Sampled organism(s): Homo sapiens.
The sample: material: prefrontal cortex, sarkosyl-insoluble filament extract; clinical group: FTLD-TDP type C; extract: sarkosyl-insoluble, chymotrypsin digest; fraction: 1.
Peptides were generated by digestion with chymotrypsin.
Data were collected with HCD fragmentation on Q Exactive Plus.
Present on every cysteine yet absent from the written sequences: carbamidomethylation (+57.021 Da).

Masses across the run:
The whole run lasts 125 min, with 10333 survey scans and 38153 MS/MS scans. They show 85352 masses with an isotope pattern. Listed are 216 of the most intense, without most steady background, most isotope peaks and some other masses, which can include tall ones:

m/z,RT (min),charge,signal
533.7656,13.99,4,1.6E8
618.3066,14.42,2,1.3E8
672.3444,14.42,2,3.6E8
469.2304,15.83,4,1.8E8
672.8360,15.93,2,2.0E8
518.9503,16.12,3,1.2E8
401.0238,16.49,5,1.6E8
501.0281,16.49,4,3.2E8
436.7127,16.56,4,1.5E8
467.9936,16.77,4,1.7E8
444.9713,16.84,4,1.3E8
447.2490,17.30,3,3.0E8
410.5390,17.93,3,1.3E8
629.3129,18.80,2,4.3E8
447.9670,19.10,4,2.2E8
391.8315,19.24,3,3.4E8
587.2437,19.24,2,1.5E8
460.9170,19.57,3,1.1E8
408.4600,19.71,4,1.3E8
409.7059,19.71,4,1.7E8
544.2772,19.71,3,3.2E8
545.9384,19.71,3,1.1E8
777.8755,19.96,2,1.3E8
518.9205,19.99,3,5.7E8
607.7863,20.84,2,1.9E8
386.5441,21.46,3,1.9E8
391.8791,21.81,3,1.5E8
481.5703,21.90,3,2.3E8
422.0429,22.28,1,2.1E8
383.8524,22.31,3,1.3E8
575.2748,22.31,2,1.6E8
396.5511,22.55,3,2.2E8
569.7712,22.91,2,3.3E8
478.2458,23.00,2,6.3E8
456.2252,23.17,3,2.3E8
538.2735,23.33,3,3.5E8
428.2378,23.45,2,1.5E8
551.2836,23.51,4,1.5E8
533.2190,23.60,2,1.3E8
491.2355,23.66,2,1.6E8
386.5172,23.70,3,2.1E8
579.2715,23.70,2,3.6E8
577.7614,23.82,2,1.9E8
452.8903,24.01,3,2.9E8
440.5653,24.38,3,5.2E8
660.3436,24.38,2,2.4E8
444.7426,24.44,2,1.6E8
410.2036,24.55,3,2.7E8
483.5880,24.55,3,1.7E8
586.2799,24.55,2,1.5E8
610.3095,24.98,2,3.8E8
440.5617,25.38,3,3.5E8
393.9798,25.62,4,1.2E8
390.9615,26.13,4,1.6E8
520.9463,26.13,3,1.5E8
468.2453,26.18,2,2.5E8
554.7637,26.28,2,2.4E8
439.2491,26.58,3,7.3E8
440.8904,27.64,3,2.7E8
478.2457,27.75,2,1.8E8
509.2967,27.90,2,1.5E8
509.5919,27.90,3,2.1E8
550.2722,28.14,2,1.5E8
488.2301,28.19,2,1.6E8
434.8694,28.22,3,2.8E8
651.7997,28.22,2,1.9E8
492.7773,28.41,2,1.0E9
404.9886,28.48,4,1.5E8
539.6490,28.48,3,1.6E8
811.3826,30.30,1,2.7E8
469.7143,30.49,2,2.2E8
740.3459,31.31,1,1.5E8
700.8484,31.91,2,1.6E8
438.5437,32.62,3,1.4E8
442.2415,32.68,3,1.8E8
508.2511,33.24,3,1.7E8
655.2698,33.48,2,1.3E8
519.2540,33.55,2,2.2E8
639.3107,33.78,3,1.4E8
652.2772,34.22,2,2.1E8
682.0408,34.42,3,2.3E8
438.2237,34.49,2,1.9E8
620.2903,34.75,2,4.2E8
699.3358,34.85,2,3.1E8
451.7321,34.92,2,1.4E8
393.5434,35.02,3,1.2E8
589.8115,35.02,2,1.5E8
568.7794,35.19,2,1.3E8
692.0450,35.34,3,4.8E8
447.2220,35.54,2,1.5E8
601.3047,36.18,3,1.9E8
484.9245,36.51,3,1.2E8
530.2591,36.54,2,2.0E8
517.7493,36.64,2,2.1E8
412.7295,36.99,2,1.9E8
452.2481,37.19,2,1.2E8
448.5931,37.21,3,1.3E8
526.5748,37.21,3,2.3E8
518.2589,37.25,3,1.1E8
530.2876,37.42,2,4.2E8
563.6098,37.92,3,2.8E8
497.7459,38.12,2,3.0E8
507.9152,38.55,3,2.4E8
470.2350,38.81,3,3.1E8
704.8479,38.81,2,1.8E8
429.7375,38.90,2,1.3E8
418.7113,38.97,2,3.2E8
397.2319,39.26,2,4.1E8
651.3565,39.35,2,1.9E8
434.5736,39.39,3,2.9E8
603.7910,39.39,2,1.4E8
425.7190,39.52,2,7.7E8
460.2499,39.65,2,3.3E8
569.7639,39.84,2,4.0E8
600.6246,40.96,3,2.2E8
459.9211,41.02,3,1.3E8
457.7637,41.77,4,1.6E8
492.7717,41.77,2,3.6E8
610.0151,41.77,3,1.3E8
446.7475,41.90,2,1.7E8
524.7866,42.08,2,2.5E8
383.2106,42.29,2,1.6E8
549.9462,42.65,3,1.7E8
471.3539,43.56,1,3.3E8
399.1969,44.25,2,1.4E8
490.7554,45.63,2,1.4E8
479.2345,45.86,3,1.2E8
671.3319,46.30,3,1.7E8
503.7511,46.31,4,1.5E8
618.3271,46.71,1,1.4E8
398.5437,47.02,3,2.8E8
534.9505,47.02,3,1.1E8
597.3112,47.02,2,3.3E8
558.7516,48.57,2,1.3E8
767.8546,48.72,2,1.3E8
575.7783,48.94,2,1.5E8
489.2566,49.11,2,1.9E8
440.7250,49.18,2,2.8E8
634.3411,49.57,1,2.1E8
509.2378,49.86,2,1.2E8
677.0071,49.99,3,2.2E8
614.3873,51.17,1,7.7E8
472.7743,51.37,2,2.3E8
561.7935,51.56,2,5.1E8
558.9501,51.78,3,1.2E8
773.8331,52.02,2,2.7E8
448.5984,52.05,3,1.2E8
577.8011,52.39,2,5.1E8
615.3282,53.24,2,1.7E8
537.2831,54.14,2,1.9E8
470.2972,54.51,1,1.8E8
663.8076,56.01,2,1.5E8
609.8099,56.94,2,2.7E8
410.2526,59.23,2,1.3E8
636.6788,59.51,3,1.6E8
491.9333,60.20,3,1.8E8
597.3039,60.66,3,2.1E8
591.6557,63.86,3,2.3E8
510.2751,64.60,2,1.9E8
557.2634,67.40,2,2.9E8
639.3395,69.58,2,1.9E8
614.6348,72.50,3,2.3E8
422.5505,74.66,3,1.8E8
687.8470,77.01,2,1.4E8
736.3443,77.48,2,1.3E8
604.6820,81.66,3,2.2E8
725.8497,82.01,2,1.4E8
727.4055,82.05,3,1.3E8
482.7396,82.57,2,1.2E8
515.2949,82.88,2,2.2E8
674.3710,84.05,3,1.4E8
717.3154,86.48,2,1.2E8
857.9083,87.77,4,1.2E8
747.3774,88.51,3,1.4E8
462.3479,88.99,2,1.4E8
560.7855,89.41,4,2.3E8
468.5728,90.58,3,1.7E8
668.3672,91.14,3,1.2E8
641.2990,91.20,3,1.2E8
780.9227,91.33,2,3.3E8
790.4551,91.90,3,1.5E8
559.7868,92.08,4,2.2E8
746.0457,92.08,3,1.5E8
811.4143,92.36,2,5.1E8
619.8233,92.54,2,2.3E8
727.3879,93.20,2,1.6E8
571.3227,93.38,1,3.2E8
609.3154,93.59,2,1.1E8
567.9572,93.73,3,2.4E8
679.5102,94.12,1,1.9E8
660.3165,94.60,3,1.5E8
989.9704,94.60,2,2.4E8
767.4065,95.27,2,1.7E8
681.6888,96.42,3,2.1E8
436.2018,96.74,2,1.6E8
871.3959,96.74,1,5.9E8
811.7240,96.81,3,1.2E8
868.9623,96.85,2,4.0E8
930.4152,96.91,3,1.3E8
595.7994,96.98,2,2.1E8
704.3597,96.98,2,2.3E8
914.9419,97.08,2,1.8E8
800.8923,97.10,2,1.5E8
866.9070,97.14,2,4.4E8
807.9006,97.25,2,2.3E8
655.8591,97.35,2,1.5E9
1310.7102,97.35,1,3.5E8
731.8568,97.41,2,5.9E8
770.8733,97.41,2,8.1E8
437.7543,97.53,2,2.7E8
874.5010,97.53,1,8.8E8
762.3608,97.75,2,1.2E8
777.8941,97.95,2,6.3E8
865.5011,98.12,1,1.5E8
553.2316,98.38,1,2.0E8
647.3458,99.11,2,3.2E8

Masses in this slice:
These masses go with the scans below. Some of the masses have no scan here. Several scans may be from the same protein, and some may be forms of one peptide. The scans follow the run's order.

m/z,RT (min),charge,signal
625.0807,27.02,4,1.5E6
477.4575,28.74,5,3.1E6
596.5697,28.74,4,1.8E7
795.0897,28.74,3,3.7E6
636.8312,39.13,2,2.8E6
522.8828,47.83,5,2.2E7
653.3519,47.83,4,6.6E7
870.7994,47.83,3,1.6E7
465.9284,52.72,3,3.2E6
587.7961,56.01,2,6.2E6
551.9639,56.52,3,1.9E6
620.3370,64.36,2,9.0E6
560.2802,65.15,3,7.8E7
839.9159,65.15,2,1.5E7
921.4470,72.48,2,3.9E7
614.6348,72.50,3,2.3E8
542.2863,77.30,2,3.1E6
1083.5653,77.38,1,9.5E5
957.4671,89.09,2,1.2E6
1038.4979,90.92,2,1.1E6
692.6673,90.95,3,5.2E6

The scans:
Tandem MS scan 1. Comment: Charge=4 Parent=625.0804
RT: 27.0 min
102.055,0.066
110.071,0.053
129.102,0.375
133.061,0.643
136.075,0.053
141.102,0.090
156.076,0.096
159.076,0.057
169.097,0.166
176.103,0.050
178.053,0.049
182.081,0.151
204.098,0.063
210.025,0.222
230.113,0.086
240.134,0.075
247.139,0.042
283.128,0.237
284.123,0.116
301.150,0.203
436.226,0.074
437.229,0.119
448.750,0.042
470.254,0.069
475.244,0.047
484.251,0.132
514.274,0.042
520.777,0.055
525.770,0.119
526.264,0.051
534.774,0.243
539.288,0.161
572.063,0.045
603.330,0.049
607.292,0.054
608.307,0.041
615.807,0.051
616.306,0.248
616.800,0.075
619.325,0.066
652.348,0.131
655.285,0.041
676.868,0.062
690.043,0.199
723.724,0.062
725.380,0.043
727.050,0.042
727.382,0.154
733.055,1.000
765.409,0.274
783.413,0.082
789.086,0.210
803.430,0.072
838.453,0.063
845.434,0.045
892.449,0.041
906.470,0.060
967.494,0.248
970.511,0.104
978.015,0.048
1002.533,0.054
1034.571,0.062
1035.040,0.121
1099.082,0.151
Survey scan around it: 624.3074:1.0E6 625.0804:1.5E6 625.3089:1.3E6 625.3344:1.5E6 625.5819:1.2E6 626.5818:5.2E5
Candidate sequences:
  KEKSEKDLEQRRAAGEVLEPAN (prob. 90%)
Protein: V-type proton ATPase subunit D (ATP6V1D, Q9Y5K8)
Marked peaks:
b19^3+ 733.055
y1 133.061
b20^3+ 765.409
b21^3+ 789.086
y3 301.150
b18^3+ 690.043
internal-PA 169.097
b19^2+ 1099.082
b17^3+ 652.348
y3-NH3 284.123
internal-PA-CO 141.102
b2-H2O 240.134
E immonium 102.055
b16^3+ 619.325
y2 204.098
b17^2+ 978.015
b7 845.434
b10^2+ 608.307

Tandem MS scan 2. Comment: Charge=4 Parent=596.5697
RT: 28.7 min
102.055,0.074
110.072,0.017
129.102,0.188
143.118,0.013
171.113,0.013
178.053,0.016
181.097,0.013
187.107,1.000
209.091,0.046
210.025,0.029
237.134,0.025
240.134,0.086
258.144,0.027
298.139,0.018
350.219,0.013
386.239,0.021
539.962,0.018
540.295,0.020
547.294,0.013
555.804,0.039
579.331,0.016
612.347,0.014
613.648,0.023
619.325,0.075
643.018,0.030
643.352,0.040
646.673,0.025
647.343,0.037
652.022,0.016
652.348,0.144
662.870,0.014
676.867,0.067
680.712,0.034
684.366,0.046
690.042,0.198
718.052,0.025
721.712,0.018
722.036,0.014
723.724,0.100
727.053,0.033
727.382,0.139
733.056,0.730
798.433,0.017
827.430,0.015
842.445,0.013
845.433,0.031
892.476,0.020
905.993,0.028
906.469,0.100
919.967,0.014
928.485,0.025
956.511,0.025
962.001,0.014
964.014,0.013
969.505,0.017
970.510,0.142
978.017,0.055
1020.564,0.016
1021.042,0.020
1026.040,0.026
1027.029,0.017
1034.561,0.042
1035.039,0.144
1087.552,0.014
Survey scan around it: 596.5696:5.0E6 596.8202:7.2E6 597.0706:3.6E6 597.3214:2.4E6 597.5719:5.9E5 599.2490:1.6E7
Compared with scan 1, the neutral mass is about 114.04 Da lighter. The peaks in common include that scan's b7, b16^3+, b17^2+, b17^3+, b18^3+ and b19^3+. Moved by the same mass: scan 1's y3 to 187.107 (y2 here).
Candidate sequences:
  KEKSEKDLEQRRAAGEVLEPA (prob. 90%)
Protein: V-type proton ATPase subunit D (ATP6V1D, Q9Y5K8)
Marked peaks:
y2 187.107
b19^3+ 733.056
b18^3+ 690.042
b17^3+ 652.348
b2-H2O 240.134
b16^3+ 619.325
E immonium 102.055
b17^2+ 978.017
b18^2+ 1034.561
b7 845.433
b2 258.144
b18-NH3^2+ 1026.040
b16^2+ 928.485
b3 386.239
y3-H2O 298.139
b17-NH3^2+ 969.505
y15^2+ 827.430
b9 1087.552
b16-NH3^2+ 919.967

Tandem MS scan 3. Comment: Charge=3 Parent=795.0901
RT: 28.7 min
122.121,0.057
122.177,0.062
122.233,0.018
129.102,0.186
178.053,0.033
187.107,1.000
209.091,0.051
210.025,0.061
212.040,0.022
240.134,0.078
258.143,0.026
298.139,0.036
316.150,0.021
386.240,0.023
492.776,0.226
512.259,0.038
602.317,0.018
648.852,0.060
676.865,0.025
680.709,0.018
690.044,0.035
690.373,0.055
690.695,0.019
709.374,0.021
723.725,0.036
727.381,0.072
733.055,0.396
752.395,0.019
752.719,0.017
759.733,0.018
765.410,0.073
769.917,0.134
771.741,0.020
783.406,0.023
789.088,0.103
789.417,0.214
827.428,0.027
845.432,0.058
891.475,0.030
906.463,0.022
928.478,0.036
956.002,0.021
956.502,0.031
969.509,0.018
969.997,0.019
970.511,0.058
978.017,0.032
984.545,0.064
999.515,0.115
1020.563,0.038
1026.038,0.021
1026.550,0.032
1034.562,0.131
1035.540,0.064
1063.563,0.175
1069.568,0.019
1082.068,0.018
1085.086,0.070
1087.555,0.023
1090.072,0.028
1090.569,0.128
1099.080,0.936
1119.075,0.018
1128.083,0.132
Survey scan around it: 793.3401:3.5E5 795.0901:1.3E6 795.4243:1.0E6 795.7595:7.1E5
Same neutral mass as scan 2, at another charge and at about the same time. Recurring here: that scan's b3, b7, b9, b16^2+, b17^2+, b18^2+, y2 and y15^2+.
Candidate sequences:
  KEKSEKDLEQRRAAGEVLEPA (prob. 99%)
Protein: V-type proton ATPase subunit D (ATP6V1D, Q9Y5K8)
Marked peaks:
y2 187.107
b19^2+ 1099.080
precursor-NH3^3+ 789.417
y19^2+ 1063.563
y14^2+ 769.917
y20^2+ 1128.083
b18^2+ 1034.562
b19-NH3^2+ 1090.569
y18^2+ 999.515
precursor-H2O^3+ 789.088
b2-H2O 240.134
y12^2+ 648.852
b7 845.432
y3-H2O 298.139
b16^2+ 928.478
b17^2+ 978.017
y17^2+ 13C 956.502
y16^2+ 891.475
b19-H2O^2+ 1090.072
y15^2+ 827.428
b2 258.143
b3 386.240
b9 1087.555
y17^2+ 956.002
y19^3+ 709.374
y3 316.150
b18-NH3^2+ 1026.038
y20^3+ 752.395
b17-NH3^2+ 969.509
b5 602.317
y20-H2O^2+ 1119.075

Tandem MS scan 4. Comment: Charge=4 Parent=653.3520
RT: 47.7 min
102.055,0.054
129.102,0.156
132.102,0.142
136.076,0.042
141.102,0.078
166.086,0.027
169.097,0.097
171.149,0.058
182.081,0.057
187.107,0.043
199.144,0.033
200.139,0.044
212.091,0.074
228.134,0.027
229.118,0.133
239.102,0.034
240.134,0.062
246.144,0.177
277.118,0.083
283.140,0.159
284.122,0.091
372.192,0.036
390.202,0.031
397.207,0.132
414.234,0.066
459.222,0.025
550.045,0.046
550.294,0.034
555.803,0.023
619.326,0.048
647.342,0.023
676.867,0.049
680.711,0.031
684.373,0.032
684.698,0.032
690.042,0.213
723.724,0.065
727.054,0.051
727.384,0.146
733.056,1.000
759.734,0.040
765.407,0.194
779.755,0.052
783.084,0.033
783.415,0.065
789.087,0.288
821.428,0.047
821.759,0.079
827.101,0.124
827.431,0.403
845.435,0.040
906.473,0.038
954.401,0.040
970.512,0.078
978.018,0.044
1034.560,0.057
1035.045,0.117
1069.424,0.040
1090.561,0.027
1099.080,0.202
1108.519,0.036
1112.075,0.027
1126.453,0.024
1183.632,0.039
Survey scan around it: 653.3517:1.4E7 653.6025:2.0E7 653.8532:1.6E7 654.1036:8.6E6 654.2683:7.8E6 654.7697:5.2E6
Compared with scan 1, this peptide measures about 113.09 Da heavier. Shared peaks include that scan's b7, b16^3+, b17^2+, b18^3+, b19^2+, b19^3+, b20^3+ and b21^3+. Moved by the same mass: that scan's y1 to 246.144 (y2 here), y3 to 414.234 (y4 here).
Candidate sequences:
  KEKSEKDLEQRRAAGEVLEPANL (prob. 90%)
Protein: V-type proton ATPase subunit D (ATP6V1D, Q9Y5K8)
Marked peaks:
b19^3+ 733.056
b7-H2O 827.431
b21^3+ 789.087
b18^3+ 690.042
b19^2+ 1099.080
b20^3+ 765.407
y2 246.144
internal-PAN 283.140
y1 132.102
y2-NH3 229.118
y4-NH3 397.207
b22^3+ 827.101
internal-PA 169.097
internal-PA-CO 141.102
y4 414.234
b2-H2O 240.134
b18^2+ 1034.560
E immonium 102.055
b16^3+ 619.326
b17^2+ 978.018
b7 845.435
b19-NH3^2+ 1090.561
b4-H2O^2+ 228.134

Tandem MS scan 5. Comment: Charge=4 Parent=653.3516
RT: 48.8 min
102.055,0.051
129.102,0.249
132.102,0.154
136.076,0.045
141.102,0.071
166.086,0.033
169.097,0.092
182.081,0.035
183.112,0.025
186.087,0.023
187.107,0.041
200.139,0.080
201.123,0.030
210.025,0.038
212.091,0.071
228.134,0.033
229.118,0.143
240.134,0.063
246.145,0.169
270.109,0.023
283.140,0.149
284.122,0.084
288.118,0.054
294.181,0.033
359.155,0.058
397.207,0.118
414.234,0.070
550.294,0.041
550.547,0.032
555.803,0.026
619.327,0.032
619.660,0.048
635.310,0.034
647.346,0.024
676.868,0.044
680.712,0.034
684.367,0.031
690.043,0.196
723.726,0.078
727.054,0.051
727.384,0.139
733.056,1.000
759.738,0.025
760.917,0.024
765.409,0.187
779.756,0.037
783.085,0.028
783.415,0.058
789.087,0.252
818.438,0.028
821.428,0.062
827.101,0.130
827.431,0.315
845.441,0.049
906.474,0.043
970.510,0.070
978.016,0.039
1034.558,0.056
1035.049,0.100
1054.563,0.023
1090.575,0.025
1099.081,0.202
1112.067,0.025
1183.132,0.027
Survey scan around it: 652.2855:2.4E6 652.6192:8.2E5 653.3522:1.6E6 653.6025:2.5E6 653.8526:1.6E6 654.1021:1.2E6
The same precursor as scan 4. Shared peaks include that scan's b19^2+, b19^3+, b20^3+, b21^3+, b22^3+, y1, y2 and y4.
Candidate sequences:
  KEKSEKDLEQRRAAGEVLEPANL (prob. 90%)
Protein: V-type proton ATPase subunit D (ATP6V1D, Q9Y5K8)
Marked peaks:
b19^3+ 733.056
b7-H2O 827.431
b21^3+ 789.087
b19^2+ 1099.081
b18^3+ 690.043
b20^3+ 765.409
y2 246.145
y1 132.102
internal-PAN 283.140
y2-NH3 229.118
b22^3+ 827.101
y4-NH3 397.207
internal-PA 169.097
internal-PA-CO 141.102
y4 414.234
b2-H2O 240.134
b18^2+ 1034.558
E immonium 102.055
b7 845.441
b16^3+ 13C 619.660
b17^2+ 978.016
b4-H2O^2+ 228.134
b16^3+ 619.327
b21^2+ 1183.132
b19-NH3^2+ 1090.575
internal-AN 186.087

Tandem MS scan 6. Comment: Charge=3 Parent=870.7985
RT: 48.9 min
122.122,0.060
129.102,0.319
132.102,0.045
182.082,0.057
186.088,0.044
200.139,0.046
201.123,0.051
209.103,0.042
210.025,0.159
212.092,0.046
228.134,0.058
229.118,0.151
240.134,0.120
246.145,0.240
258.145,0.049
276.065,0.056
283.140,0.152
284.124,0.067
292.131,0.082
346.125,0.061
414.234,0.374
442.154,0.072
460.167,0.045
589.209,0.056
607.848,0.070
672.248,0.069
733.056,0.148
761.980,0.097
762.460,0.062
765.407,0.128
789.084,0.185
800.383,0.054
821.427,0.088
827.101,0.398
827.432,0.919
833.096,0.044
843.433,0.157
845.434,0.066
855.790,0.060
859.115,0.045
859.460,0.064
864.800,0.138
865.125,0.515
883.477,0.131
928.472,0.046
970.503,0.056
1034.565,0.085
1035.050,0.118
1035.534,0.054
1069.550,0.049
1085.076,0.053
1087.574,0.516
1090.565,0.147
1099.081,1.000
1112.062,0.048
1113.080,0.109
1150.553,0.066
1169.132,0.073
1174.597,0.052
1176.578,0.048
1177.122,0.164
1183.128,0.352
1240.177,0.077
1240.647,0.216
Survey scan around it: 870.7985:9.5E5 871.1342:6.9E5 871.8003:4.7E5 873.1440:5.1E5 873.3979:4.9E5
The same neutral mass as scan 5, in a different charge state and at about the same time. The peaks in common include scan 5's b7, b18^2+, b19^2+, b21^2+, y1, y2 and y4.
Candidate sequences:
  KEKSEKDLEQRRAAGEVLEPANL (prob. 90%)
Protein: V-type proton ATPase subunit D (ATP6V1D, Q9Y5K8)
Marked peaks:
b19^2+ 1099.081
b7-H2O 827.432
b9 1087.574
precursor-NH3^3+ 865.125
y4 414.234
b21^2+ 1183.128
y2 246.145
y21^2+ 1177.122
internal-PAN 283.140
y2-NH3 229.118
b19-NH3^2+ 1090.565
precursor-H2O^3+ 864.800
y16^2+ 883.477
b2-H2O 240.134
y20^2+ 1113.080
b18^2+ 1034.565
b7 845.434
b4-H2O^2+ 228.134
y19^2+ 1069.550
b2 258.145
b16^2+ 928.472
y1 132.102
internal-AN 186.088

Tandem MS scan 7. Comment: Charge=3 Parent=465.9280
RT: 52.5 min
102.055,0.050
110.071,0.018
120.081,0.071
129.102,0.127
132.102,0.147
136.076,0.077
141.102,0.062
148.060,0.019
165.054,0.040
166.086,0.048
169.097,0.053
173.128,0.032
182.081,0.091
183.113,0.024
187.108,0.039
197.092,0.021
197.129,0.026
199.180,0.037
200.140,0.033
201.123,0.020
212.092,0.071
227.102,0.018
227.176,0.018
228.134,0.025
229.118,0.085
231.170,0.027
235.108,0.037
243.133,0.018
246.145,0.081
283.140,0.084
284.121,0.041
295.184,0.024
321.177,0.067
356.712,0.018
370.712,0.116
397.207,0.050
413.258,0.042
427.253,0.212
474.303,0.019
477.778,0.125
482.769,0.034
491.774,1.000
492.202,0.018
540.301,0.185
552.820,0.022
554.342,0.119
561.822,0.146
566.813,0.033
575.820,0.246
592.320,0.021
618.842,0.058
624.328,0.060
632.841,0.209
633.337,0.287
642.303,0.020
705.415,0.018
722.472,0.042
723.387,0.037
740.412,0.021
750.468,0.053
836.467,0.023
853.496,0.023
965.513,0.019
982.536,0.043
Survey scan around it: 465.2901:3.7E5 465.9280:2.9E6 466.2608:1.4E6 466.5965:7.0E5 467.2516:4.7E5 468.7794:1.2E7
Relative to scan 6, this peptide measures about 1214.61 Da lighter. The peaks in common include that scan's y1 and y2. Moved by the same mass, divided by the ion's charge: scan 6's b18^2+ to 427.253 (b8^2+ here), b19^2+ to 491.774 (b9^2+ here), b21^2+ to 575.820 (b11^2+ here).
Candidate sequences:
  RRAAGEVLEPANL (prob. 99%)
Protein: V-type proton ATPase subunit D (ATP6V1D, Q9Y5K8)
Marked peaks:
b9^2+ 491.774
b12^2+ 13C 633.337
b11^2+ 575.820
b8^2+ 427.253
b12^2+ 632.841
b10^2+ 540.301
y1 132.102
b7^2+ 370.712
y2-NH3 229.118
internal-PAN 283.140
y2 246.145
b6^2+ 321.177
internal-PA-CO 141.102
internal-PA 169.097
E immonium 102.055
y4-NH3 397.207
b9 982.536
b7-NH3 723.387
b9-H2O^2+ 482.769
b11-H2O^2+ 566.813
y2-H2O 228.134
b8-NH3 836.467
b8 853.496
b7 740.412
b9-NH3 965.513
internal-EP 227.102
internal-LE 243.133

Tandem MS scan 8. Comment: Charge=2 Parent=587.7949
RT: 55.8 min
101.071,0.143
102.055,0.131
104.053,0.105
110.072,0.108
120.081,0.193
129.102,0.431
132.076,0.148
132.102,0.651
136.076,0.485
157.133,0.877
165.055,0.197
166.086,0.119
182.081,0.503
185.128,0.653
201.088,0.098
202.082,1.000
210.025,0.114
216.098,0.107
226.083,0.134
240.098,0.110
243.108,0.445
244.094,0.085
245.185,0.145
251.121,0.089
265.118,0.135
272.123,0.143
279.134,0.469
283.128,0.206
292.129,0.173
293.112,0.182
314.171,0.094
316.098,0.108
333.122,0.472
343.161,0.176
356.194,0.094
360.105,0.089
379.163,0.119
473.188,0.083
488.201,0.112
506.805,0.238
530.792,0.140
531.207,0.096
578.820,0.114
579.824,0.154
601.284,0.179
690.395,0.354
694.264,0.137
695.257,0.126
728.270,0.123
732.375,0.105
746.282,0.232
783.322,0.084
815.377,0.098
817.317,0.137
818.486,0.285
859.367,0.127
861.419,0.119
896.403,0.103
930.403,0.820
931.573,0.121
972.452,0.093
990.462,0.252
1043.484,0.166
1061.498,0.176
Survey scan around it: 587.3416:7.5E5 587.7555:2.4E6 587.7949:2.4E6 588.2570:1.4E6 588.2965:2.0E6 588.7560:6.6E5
Candidate sequences:
  LAEEKDEDLL (prob. 99%)
Protein: V-type proton ATPase subunit D (ATP6V1D, Q9Y5K8)
Marked peaks:
a2 157.133
b8 930.403
b2 185.128
y1 132.102
y8 990.462
y9 1061.498
b9 1043.484
y2 245.185
E immonium 102.055
y7 861.419
internal-KDED 488.201
y6 732.375
b7 815.377
b3 314.171
y8-H2O 972.452
internal-DED 360.105
internal-DEDL 473.188

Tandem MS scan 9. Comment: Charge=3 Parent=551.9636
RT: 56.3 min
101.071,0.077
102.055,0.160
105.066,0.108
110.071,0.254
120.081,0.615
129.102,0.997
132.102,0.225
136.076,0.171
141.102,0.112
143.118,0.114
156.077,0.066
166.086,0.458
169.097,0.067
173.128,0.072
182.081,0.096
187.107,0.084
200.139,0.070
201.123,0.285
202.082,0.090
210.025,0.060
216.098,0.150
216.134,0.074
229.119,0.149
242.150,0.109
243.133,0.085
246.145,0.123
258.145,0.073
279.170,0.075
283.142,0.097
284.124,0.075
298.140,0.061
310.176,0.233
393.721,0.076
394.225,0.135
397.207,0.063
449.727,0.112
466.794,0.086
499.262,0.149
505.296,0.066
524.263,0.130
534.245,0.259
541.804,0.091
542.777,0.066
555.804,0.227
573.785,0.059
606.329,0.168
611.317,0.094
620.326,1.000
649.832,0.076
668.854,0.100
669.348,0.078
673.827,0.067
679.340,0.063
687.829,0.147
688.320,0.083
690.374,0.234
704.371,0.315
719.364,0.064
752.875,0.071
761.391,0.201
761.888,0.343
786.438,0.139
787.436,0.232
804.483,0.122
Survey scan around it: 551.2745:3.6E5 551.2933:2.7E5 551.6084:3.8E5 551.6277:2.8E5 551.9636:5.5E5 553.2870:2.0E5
Candidate sequences:
  EQRRAAGEVLEPANL at M+1 (prob. 99%)
Protein: V-type proton ATPase subunit D (ATP6V1D, Q9Y5K8)
Marked peaks:
b11^2+ 620.326
b14^2+ 13C 761.888
b13^2+ 704.371
b10^2+ 555.804
y1 132.102
b14^2+ 761.391
a1 102.055
y2-NH3 229.119
b9^2+ 499.262
y2 246.145
b8^2+ 449.727
b12^2+ 668.854
internal-PAN 283.142
b11-H2O^2+ 611.317
Q immonium 101.071
b14-NH3^2+ 752.875
y4-NH3 397.207
internal-EPA 298.140

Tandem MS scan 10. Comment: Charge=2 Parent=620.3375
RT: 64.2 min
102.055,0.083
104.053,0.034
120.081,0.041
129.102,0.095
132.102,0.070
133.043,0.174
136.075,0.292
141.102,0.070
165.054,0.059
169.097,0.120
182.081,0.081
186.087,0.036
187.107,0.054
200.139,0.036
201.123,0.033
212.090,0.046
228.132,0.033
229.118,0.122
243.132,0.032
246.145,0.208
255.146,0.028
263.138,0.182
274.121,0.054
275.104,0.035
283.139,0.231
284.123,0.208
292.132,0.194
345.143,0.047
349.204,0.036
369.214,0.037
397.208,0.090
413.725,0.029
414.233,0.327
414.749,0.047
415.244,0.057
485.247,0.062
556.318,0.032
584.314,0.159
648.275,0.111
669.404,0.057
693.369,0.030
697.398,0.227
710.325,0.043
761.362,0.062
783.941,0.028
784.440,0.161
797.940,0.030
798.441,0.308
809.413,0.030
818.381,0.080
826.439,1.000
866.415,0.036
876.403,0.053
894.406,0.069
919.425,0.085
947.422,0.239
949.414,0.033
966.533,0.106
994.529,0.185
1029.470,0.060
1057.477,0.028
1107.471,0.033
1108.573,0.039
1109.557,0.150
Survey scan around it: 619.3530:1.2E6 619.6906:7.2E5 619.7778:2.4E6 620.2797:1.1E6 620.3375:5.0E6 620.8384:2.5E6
Relative to scan 7, this peptide measures about 156.10 Da lighter. The peaks in common include that scan's y1 and y2. Moved by the same mass, divided by the ion's charge: scan 7's b7 to 584.314 (b6 here), b8 to 697.398 (b7 here), b8^2+ to 349.204 (b7^2+ here), b9 to 826.439 (b8 here), b9^2+ to 413.725 (b8^2+ here).
Candidate sequences:
  RAAGEVLEPANL (prob. 99%)
Protein: V-type proton ATPase subunit D (ATP6V1D, Q9Y5K8)
Marked peaks:
b8 826.439
y4 414.233
a8 798.441
internal-PAN 283.139
b7 697.398
y2 246.145
b10 994.529
b6 584.314
y2-NH3 229.118
a10 966.533
y4-NH3 397.208
E immonium 102.055
y1 132.102
b5 485.247
a7 669.404
b11 1108.573
b7^2+ 349.204
y2-H2O 228.132
a6 556.318
b8-NH3 809.413
b8^2+ 413.725

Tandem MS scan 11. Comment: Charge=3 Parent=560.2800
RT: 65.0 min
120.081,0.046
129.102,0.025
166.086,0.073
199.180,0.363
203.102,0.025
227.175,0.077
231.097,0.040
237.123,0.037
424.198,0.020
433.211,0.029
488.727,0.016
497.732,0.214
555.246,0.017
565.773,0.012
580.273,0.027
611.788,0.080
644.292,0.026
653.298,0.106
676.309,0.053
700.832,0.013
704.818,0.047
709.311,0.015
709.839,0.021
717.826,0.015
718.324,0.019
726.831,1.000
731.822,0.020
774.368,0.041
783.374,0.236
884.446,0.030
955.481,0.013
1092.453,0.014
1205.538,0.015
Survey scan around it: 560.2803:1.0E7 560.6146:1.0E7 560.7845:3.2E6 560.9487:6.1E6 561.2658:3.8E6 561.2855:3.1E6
Candidate sequences:
  IITELDEREREEF (prob. 99%)
Protein: V-type proton ATPase subunit D (ATP6V1D, Q9Y5K8)
Marked peaks:
y11^2+ 726.831
a2 199.180
y12^2+ 783.374
y7^2+ 497.732
y9^2+ 611.788
b2 227.175
y1 166.086
y10^2+ 676.309
F immonium 120.081
y12-H2O^2+ 774.368
internal-TE 231.097
y6^2+ 433.211
y4 580.273
internal-TE-CO 203.102
y11-NH3^2+ 718.324
y8^2+ 555.246
y7-H2O^2+ 488.727
y9-NH3 1205.538
y11-H2O^2+ 717.826
y5 709.311
y8-NH3 1092.453

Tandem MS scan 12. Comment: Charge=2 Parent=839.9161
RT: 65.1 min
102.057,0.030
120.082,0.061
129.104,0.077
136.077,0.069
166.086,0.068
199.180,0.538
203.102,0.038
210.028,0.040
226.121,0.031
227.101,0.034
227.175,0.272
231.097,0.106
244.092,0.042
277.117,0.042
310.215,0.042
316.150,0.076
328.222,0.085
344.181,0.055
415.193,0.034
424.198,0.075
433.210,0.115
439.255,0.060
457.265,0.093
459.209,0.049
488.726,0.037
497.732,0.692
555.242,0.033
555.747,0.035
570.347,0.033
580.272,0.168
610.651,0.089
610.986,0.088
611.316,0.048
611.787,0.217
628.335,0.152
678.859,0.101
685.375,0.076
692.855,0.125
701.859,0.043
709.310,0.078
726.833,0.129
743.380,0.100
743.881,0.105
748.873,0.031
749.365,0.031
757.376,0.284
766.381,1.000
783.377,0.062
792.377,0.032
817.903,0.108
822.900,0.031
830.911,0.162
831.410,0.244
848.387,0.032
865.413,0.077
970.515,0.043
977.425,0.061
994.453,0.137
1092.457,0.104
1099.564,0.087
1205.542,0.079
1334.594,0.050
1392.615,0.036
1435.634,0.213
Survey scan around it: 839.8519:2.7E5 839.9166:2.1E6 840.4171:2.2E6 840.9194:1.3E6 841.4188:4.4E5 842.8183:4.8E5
The same neutral mass as scan 11, at another charge and at about the same time. Recurring here: scan 11's y4, y5, y6^2+, y7^2+, y8^2+, y9^2+, y11^2+ and y12^2+.
Candidate sequences:
  IITELDEREREEF (prob. 99%)
Protein: V-type proton ATPase subunit D (ATP6V1D, Q9Y5K8)
Marked peaks:
y7^2+ 497.732
a2 199.180
b12^2+ 757.376
b2 227.175
precursor-NH3^2+ 831.410
y9^2+ 611.787
y11-NH3 1435.634
y4 580.272
precursor-H2O^2+ 830.911
b10^2+ 628.335
y7 994.453
y11^2+ 726.833
b11^2+ 692.855
y6^2+ 433.210
internal-TE 231.097
y8-NH3 1092.457
b4 457.265
b9 1099.564
b3 328.222
y9-NH3 1205.542
y5 709.310
y6 865.413
b6 685.375
y1 166.086
y12^2+ 783.377
F immonium 120.082
y7-NH3 977.425
b4-H2O 439.255
internal-ITE 344.181
y10-NH3 1334.594
internal-TELD 459.209
b8 970.515
y2-H2O 277.117
b3-H2O 310.215
internal-TE-CO 203.102
y7-H2O^2+ 488.726
y8^2+ 13C 555.747
internal-ERE 415.193
y8^2+ 555.242
b5 570.347
y6-NH3 848.387

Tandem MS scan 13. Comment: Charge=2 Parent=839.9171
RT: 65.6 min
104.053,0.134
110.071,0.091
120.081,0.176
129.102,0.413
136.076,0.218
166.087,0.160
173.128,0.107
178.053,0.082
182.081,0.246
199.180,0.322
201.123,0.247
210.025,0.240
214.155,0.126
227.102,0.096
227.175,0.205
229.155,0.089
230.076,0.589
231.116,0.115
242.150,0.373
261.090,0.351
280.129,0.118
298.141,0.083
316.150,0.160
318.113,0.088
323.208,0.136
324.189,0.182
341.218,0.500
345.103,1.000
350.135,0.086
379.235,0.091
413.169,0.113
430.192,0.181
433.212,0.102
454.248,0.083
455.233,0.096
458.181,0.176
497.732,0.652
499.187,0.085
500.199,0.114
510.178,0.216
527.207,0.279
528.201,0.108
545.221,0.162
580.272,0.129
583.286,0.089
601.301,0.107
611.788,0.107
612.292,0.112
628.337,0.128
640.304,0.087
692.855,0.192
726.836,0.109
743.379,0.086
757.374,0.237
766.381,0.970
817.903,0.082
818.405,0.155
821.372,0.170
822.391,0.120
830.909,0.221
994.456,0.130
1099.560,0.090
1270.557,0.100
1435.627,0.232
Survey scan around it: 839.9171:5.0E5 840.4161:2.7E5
The same neutral mass as scan 11, in a different charge state. Shared peaks include scan 11's b2, y1, y4, y6^2+, y7^2+, y9^2+ and y11^2+.
Candidate sequences:
  IITELDEREREEF (prob. 99%)
Protein: V-type proton ATPase subunit D (ATP6V1D, Q9Y5K8)
Marked peaks:
y7^2+ 497.732
a2 199.180
b12^2+ 757.374
y11-NH3 1435.627
precursor-H2O^2+ 830.909
b2 227.175
b11^2+ 692.855
F immonium 120.081
y1 166.087
y7 994.456
y4 580.272
b10^2+ 628.337
y9^2+ 13C 612.292
y11^2+ 726.836
y9^2+ 611.788
y6^2+ 433.212
b9 1099.560

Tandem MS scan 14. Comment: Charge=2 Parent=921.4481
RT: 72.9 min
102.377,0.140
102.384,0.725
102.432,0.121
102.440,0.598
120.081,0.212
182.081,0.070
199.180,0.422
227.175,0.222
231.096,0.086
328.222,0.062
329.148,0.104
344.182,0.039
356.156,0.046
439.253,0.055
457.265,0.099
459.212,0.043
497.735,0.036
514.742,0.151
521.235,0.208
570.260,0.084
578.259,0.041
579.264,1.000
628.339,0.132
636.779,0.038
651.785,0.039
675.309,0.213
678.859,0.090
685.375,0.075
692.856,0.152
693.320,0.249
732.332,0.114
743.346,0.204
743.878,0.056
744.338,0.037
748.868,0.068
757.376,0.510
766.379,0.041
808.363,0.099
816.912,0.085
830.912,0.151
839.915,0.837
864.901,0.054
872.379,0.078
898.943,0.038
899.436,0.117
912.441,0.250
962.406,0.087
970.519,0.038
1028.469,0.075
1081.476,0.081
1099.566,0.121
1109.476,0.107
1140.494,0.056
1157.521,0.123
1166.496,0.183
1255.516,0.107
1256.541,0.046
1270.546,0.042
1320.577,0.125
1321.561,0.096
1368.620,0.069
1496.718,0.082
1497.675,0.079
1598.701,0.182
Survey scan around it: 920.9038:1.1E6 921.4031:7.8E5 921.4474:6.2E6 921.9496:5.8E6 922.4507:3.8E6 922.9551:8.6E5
Compared with scan 13, this peptide measures about 163.06 Da heavier. Shared peaks include that scan's b2, b9, b10^2+, b11^2+ and b12^2+. Moved by the same mass, divided by the ion's charge: scan 13's y1 to 329.148 (y2 here), y6^2+ to 514.742 (y7^2+ here), y7 to 1157.521 (y8 here), y7^2+ to 579.264 (y8^2+ here), y9^2+ to 693.320 (y10^2+ here).
Candidate sequences:
  IITELDEREREEFY (prob. 99%)
Protein: V-type proton ATPase subunit D (ATP6V1D, Q9Y5K8)
Marked peaks:
y8^2+ 579.264
b12^2+ 757.376
a2 199.180
precursor-H2O^2+ 912.441
y10^2+ 693.320
b2 227.175
F immonium 120.081
y12-NH3 1598.701
b11^2+ 692.856
b13^2+ 830.912
y7^2+ 514.742
b10^2+ 628.339
y8 1157.521
b9 1099.566
y9-NH3 1255.516
y2 329.148
b4 457.265
y12^2+ 808.363
internal-TE 231.096
y8-H2O^2+ 570.260
b12-NH3 1496.718
y6 872.379
b6 685.375
y7 1028.469
y1 182.081
b12-NH3^2+ 748.868
b3 328.222
y8-NH3 1140.494
b4-H2O 439.253
y13^2+ 864.901
internal-ITE 344.182
y9^2+ 636.779
b8 970.519
Looks chimeric with: GFGDSRGGGGNFGPGPGSNF (2+), giving y5 521.235, y6 578.259, y7 675.309, y8 732.332, b11 962.406, b12 1109.476, b13 1166.496, b15 1320.577

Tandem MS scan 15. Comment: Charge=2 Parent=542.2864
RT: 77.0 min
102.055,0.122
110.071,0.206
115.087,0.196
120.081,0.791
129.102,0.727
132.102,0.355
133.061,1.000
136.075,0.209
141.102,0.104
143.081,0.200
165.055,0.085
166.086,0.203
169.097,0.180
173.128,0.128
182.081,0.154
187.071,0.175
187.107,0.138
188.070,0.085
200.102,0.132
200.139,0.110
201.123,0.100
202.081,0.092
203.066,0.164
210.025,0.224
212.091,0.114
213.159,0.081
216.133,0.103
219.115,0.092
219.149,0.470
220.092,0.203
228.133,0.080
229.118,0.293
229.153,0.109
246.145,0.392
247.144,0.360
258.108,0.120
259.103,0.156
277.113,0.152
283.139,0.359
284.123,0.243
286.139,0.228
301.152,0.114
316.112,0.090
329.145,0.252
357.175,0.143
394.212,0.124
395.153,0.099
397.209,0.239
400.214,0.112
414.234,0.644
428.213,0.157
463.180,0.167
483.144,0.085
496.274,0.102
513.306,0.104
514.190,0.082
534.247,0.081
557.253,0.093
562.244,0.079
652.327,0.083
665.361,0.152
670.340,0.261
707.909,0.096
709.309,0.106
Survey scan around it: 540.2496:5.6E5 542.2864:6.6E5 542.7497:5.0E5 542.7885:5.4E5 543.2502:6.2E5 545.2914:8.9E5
Compared with scan 10, the neutral mass is about 156.10 Da lighter. Recurring here: that scan's y1, y2 and y4. Moved by the same mass: that scan's b5 to 329.145 (b4 here), b6 to 428.213 (b5 here), b8 to 670.340 (b7 here).
Candidate sequences:
  AAGEVLEPANL (prob. 99%)
Protein: V-type proton ATPase subunit D (ATP6V1D, Q9Y5K8)
Marked peaks:
y4 414.234
y2 246.145
internal-PAN 283.139
y1 132.102
y2-NH3 229.118
b7 670.340
b4 329.145
y4-NH3 397.209
internal-GEV 286.139
b2 143.081
a2 115.087
b5 428.213
internal-AGEV 357.175
b3 200.102
E immonium 102.055
internal-AGE 258.108
a4 301.152
b7-H2O 652.327
y2-H2O 228.133

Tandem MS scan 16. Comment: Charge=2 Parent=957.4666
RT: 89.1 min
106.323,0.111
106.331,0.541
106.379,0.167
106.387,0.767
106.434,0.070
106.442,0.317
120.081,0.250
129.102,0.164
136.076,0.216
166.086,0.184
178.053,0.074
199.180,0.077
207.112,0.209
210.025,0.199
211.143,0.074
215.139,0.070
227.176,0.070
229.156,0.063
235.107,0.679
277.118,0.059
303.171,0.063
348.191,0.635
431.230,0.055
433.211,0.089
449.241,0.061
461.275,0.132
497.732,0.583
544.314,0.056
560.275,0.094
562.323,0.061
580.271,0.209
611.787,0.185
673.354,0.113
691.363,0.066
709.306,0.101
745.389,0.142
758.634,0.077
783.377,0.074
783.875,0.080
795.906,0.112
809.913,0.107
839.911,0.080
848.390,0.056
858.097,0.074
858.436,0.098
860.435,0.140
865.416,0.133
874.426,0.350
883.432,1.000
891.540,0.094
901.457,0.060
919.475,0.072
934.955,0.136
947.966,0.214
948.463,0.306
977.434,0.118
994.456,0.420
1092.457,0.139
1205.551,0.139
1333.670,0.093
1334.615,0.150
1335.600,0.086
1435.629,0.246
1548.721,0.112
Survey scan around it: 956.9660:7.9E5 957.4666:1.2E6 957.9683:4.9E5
Candidate sequences:
  AYIITELDEREREEF at M+1 (prob. 99%)
Protein: V-type proton ATPase subunit D (ATP6V1D, Q9Y5K8)
Marked peaks:
b2 235.107
b3 348.191
y7^2+ 497.732
y7 994.456
b14^2+ 874.426
precursor-H2O^2+ 13C 948.463
F immonium 120.081
y11-NH3 1435.629
Y immonium 136.076
precursor-H2O^2+ 947.966
a2 207.112
y4 580.271
y9^2+ 611.787
y1 166.086
b12^2+ 745.389
y8-NH3 1092.457
y9-NH3 1205.551
y6 865.416
b4 461.275
y7-NH3 977.434
b6-H2O 673.354
y12-NH3 1548.721
y5 709.306
b11 1333.670
y13^2+ 839.911
y12^2+ 13C 783.875
internal-II-CO 199.180
y12^2+ 783.377
b8 919.475
internal-II 227.176
internal-IT 215.139
b6 691.363
b5 562.323
b8-H2O 901.457
y2-H2O 277.118
b5-H2O 544.314
y6-NH3 848.390

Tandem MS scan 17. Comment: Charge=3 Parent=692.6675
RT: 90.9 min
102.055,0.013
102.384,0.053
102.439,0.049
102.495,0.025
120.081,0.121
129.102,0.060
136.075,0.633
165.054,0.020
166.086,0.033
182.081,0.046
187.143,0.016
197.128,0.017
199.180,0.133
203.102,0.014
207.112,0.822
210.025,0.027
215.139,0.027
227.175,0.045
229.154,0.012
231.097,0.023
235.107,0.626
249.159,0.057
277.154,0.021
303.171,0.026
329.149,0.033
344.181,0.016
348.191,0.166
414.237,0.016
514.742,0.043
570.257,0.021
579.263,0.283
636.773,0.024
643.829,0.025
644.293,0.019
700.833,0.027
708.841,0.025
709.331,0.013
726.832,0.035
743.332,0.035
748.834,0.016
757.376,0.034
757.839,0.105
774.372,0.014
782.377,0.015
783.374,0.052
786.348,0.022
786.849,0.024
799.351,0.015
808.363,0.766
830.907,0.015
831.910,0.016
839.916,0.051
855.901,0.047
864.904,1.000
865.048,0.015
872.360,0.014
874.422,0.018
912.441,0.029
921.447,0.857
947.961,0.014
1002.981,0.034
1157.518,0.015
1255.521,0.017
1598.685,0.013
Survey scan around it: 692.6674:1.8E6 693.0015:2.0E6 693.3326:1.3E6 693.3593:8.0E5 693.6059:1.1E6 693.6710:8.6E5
Compared with scan 14, the neutral mass is about 234.10 Da heavier. Recurring here: that scan's y1, y2, y7^2+, y8, y8^2+, y9^2+, y12^2+ and y13^2+. Shifted by that mass, divided by the ion's charge: scan 14's b12^2+ to 874.422 (b14^2+ here), b13^2+ to 947.961 (b15^2+ here).
Candidate sequences:
  AYIITELDEREREEFY (prob. 99%)
Protein: V-type proton ATPase subunit D (ATP6V1D, Q9Y5K8)
Marked peaks:
y13^2+ 864.904
y14^2+ 921.447
a2 207.112
y12^2+ 808.363
Y immonium 136.075
b2 235.107
y8^2+ 579.263
b3 348.191
internal-II-CO 199.180
F immonium 120.081
y11^2+ 757.839
internal-YI-CO 249.159
y13-H2O^2+ 855.901
y1 182.081
internal-II 227.175
y7^2+ 514.742
y5 743.332
y15^2+ 1002.981
y2 329.149
y14-H2O^2+ 912.441
internal-IT 215.139
y9^2+ 636.773
internal-TE 231.097
y8-H2O^2+ 570.257
internal-YI 277.154
b14^2+ 874.422
internal-IT-H2O 197.128
y9-NH3 1255.521
y11-H2O^2+ 748.834
internal-ITE 344.181
internal-IT-CO 187.143
y8 1157.518
y12-H2O^2+ 799.351
b15^2+ 947.961
internal-TE-CO 203.102
E immonium 102.055
y12-NH3 1598.685

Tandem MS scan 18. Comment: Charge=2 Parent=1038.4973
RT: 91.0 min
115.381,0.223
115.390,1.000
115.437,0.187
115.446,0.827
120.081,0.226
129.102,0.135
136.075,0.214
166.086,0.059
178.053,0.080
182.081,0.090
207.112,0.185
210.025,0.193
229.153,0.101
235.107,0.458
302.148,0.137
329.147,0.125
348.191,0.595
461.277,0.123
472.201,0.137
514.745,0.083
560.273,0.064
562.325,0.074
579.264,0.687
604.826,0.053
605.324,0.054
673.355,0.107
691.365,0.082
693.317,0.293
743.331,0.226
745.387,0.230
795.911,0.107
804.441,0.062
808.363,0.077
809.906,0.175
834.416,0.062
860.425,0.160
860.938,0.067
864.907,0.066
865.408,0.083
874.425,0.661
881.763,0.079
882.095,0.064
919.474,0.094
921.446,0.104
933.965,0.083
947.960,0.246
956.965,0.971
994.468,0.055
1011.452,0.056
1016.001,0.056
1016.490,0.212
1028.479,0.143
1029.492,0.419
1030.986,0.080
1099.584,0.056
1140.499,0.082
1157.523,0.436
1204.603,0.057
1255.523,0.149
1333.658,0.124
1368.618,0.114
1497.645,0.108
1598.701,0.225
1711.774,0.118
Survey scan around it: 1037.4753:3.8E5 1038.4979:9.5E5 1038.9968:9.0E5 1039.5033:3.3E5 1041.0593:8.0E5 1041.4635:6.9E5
The same neutral mass as scan 17, at another charge and at about the same time. The peaks in common include that scan's y1, y2, y5, y8, y8^2+, y12^2+, y13^2+ and y14^2+.
Candidate sequences:
  AYIITELDEREREEFY (prob. 99%)
Protein: V-type proton ATPase subunit D (ATP6V1D, Q9Y5K8)
Marked peaks:
y8^2+ 579.264
b14^2+ 874.425
b3 348.191
b2 235.107
y8 1157.523
precursor-H2O^2+ 1029.492
y10^2+ 693.317
b15^2+ 947.960
b12^2+ 745.387
F immonium 120.081
y5 743.331
y12-NH3 1598.701
Y immonium 136.075
a2 207.112
b13^2+ 809.906
y9-NH3 1255.523
y7 1028.479
y2 329.147
b11 1333.658
b4 461.277
y13-NH3 1711.774
y10-NH3 1368.618
y11-NH3 1497.645
b6-H2O 673.355
y14^2+ 921.446
b8 919.474
y1 182.081
y13^2+ 13C 865.408
y8-NH3 1140.499
b6 691.365
y12^2+ 808.363
b5 562.325
y13^2+ 864.907
b7 804.441
b10 1204.603
y7-NH3 1011.452
y15-NH3^2+ 994.468

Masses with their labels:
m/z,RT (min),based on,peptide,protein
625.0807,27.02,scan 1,KEKSEKDLEQRRAAGEVLEPAN,ATP6V1D
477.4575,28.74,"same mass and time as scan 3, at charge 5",KEKSEKDLEQRRAAGEVLEPA,ATP6V1D
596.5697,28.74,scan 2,KEKSEKDLEQRRAAGEVLEPA,ATP6V1D
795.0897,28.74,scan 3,KEKSEKDLEQRRAAGEVLEPA,ATP6V1D
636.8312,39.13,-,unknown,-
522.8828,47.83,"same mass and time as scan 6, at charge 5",KEKSEKDLEQRRAAGEVLEPANL,ATP6V1D
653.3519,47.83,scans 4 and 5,KEKSEKDLEQRRAAGEVLEPANL,ATP6V1D
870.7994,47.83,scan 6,KEKSEKDLEQRRAAGEVLEPANL,ATP6V1D
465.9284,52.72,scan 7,RRAAGEVLEPANL,ATP6V1D
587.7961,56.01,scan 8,LAEEKDEDLL,ATP6V1D
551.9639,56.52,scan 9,EQRRAAGEVLEPANL at M+1,ATP6V1D
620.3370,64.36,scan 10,RAAGEVLEPANL,ATP6V1D
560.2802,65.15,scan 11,IITELDEREREEF,ATP6V1D
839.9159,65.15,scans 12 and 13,IITELDEREREEF,ATP6V1D
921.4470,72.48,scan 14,IITELDEREREEFY,ATP6V1D
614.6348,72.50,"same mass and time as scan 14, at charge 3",IITELDEREREEFY,ATP6V1D
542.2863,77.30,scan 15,AAGEVLEPANL,ATP6V1D
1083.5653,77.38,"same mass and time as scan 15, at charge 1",AAGEVLEPANL,ATP6V1D
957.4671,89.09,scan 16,AYIITELDEREREEF at M+1,ATP6V1D
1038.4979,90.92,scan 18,AYIITELDEREREEFY,ATP6V1D
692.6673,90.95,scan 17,AYIITELDEREREEFY,ATP6V1D

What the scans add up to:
- Scans 1, 2, 3, 4, 5, 6, 7, 8, 9, 10, 11, 12, 13, 14, 15, 16, 17 and 18: 12 peptides of V-type proton ATPase subunit D (ATP6V1D, Q9Y5K8). These scans cover residues 185-200 and 213-245 of its 247 residues.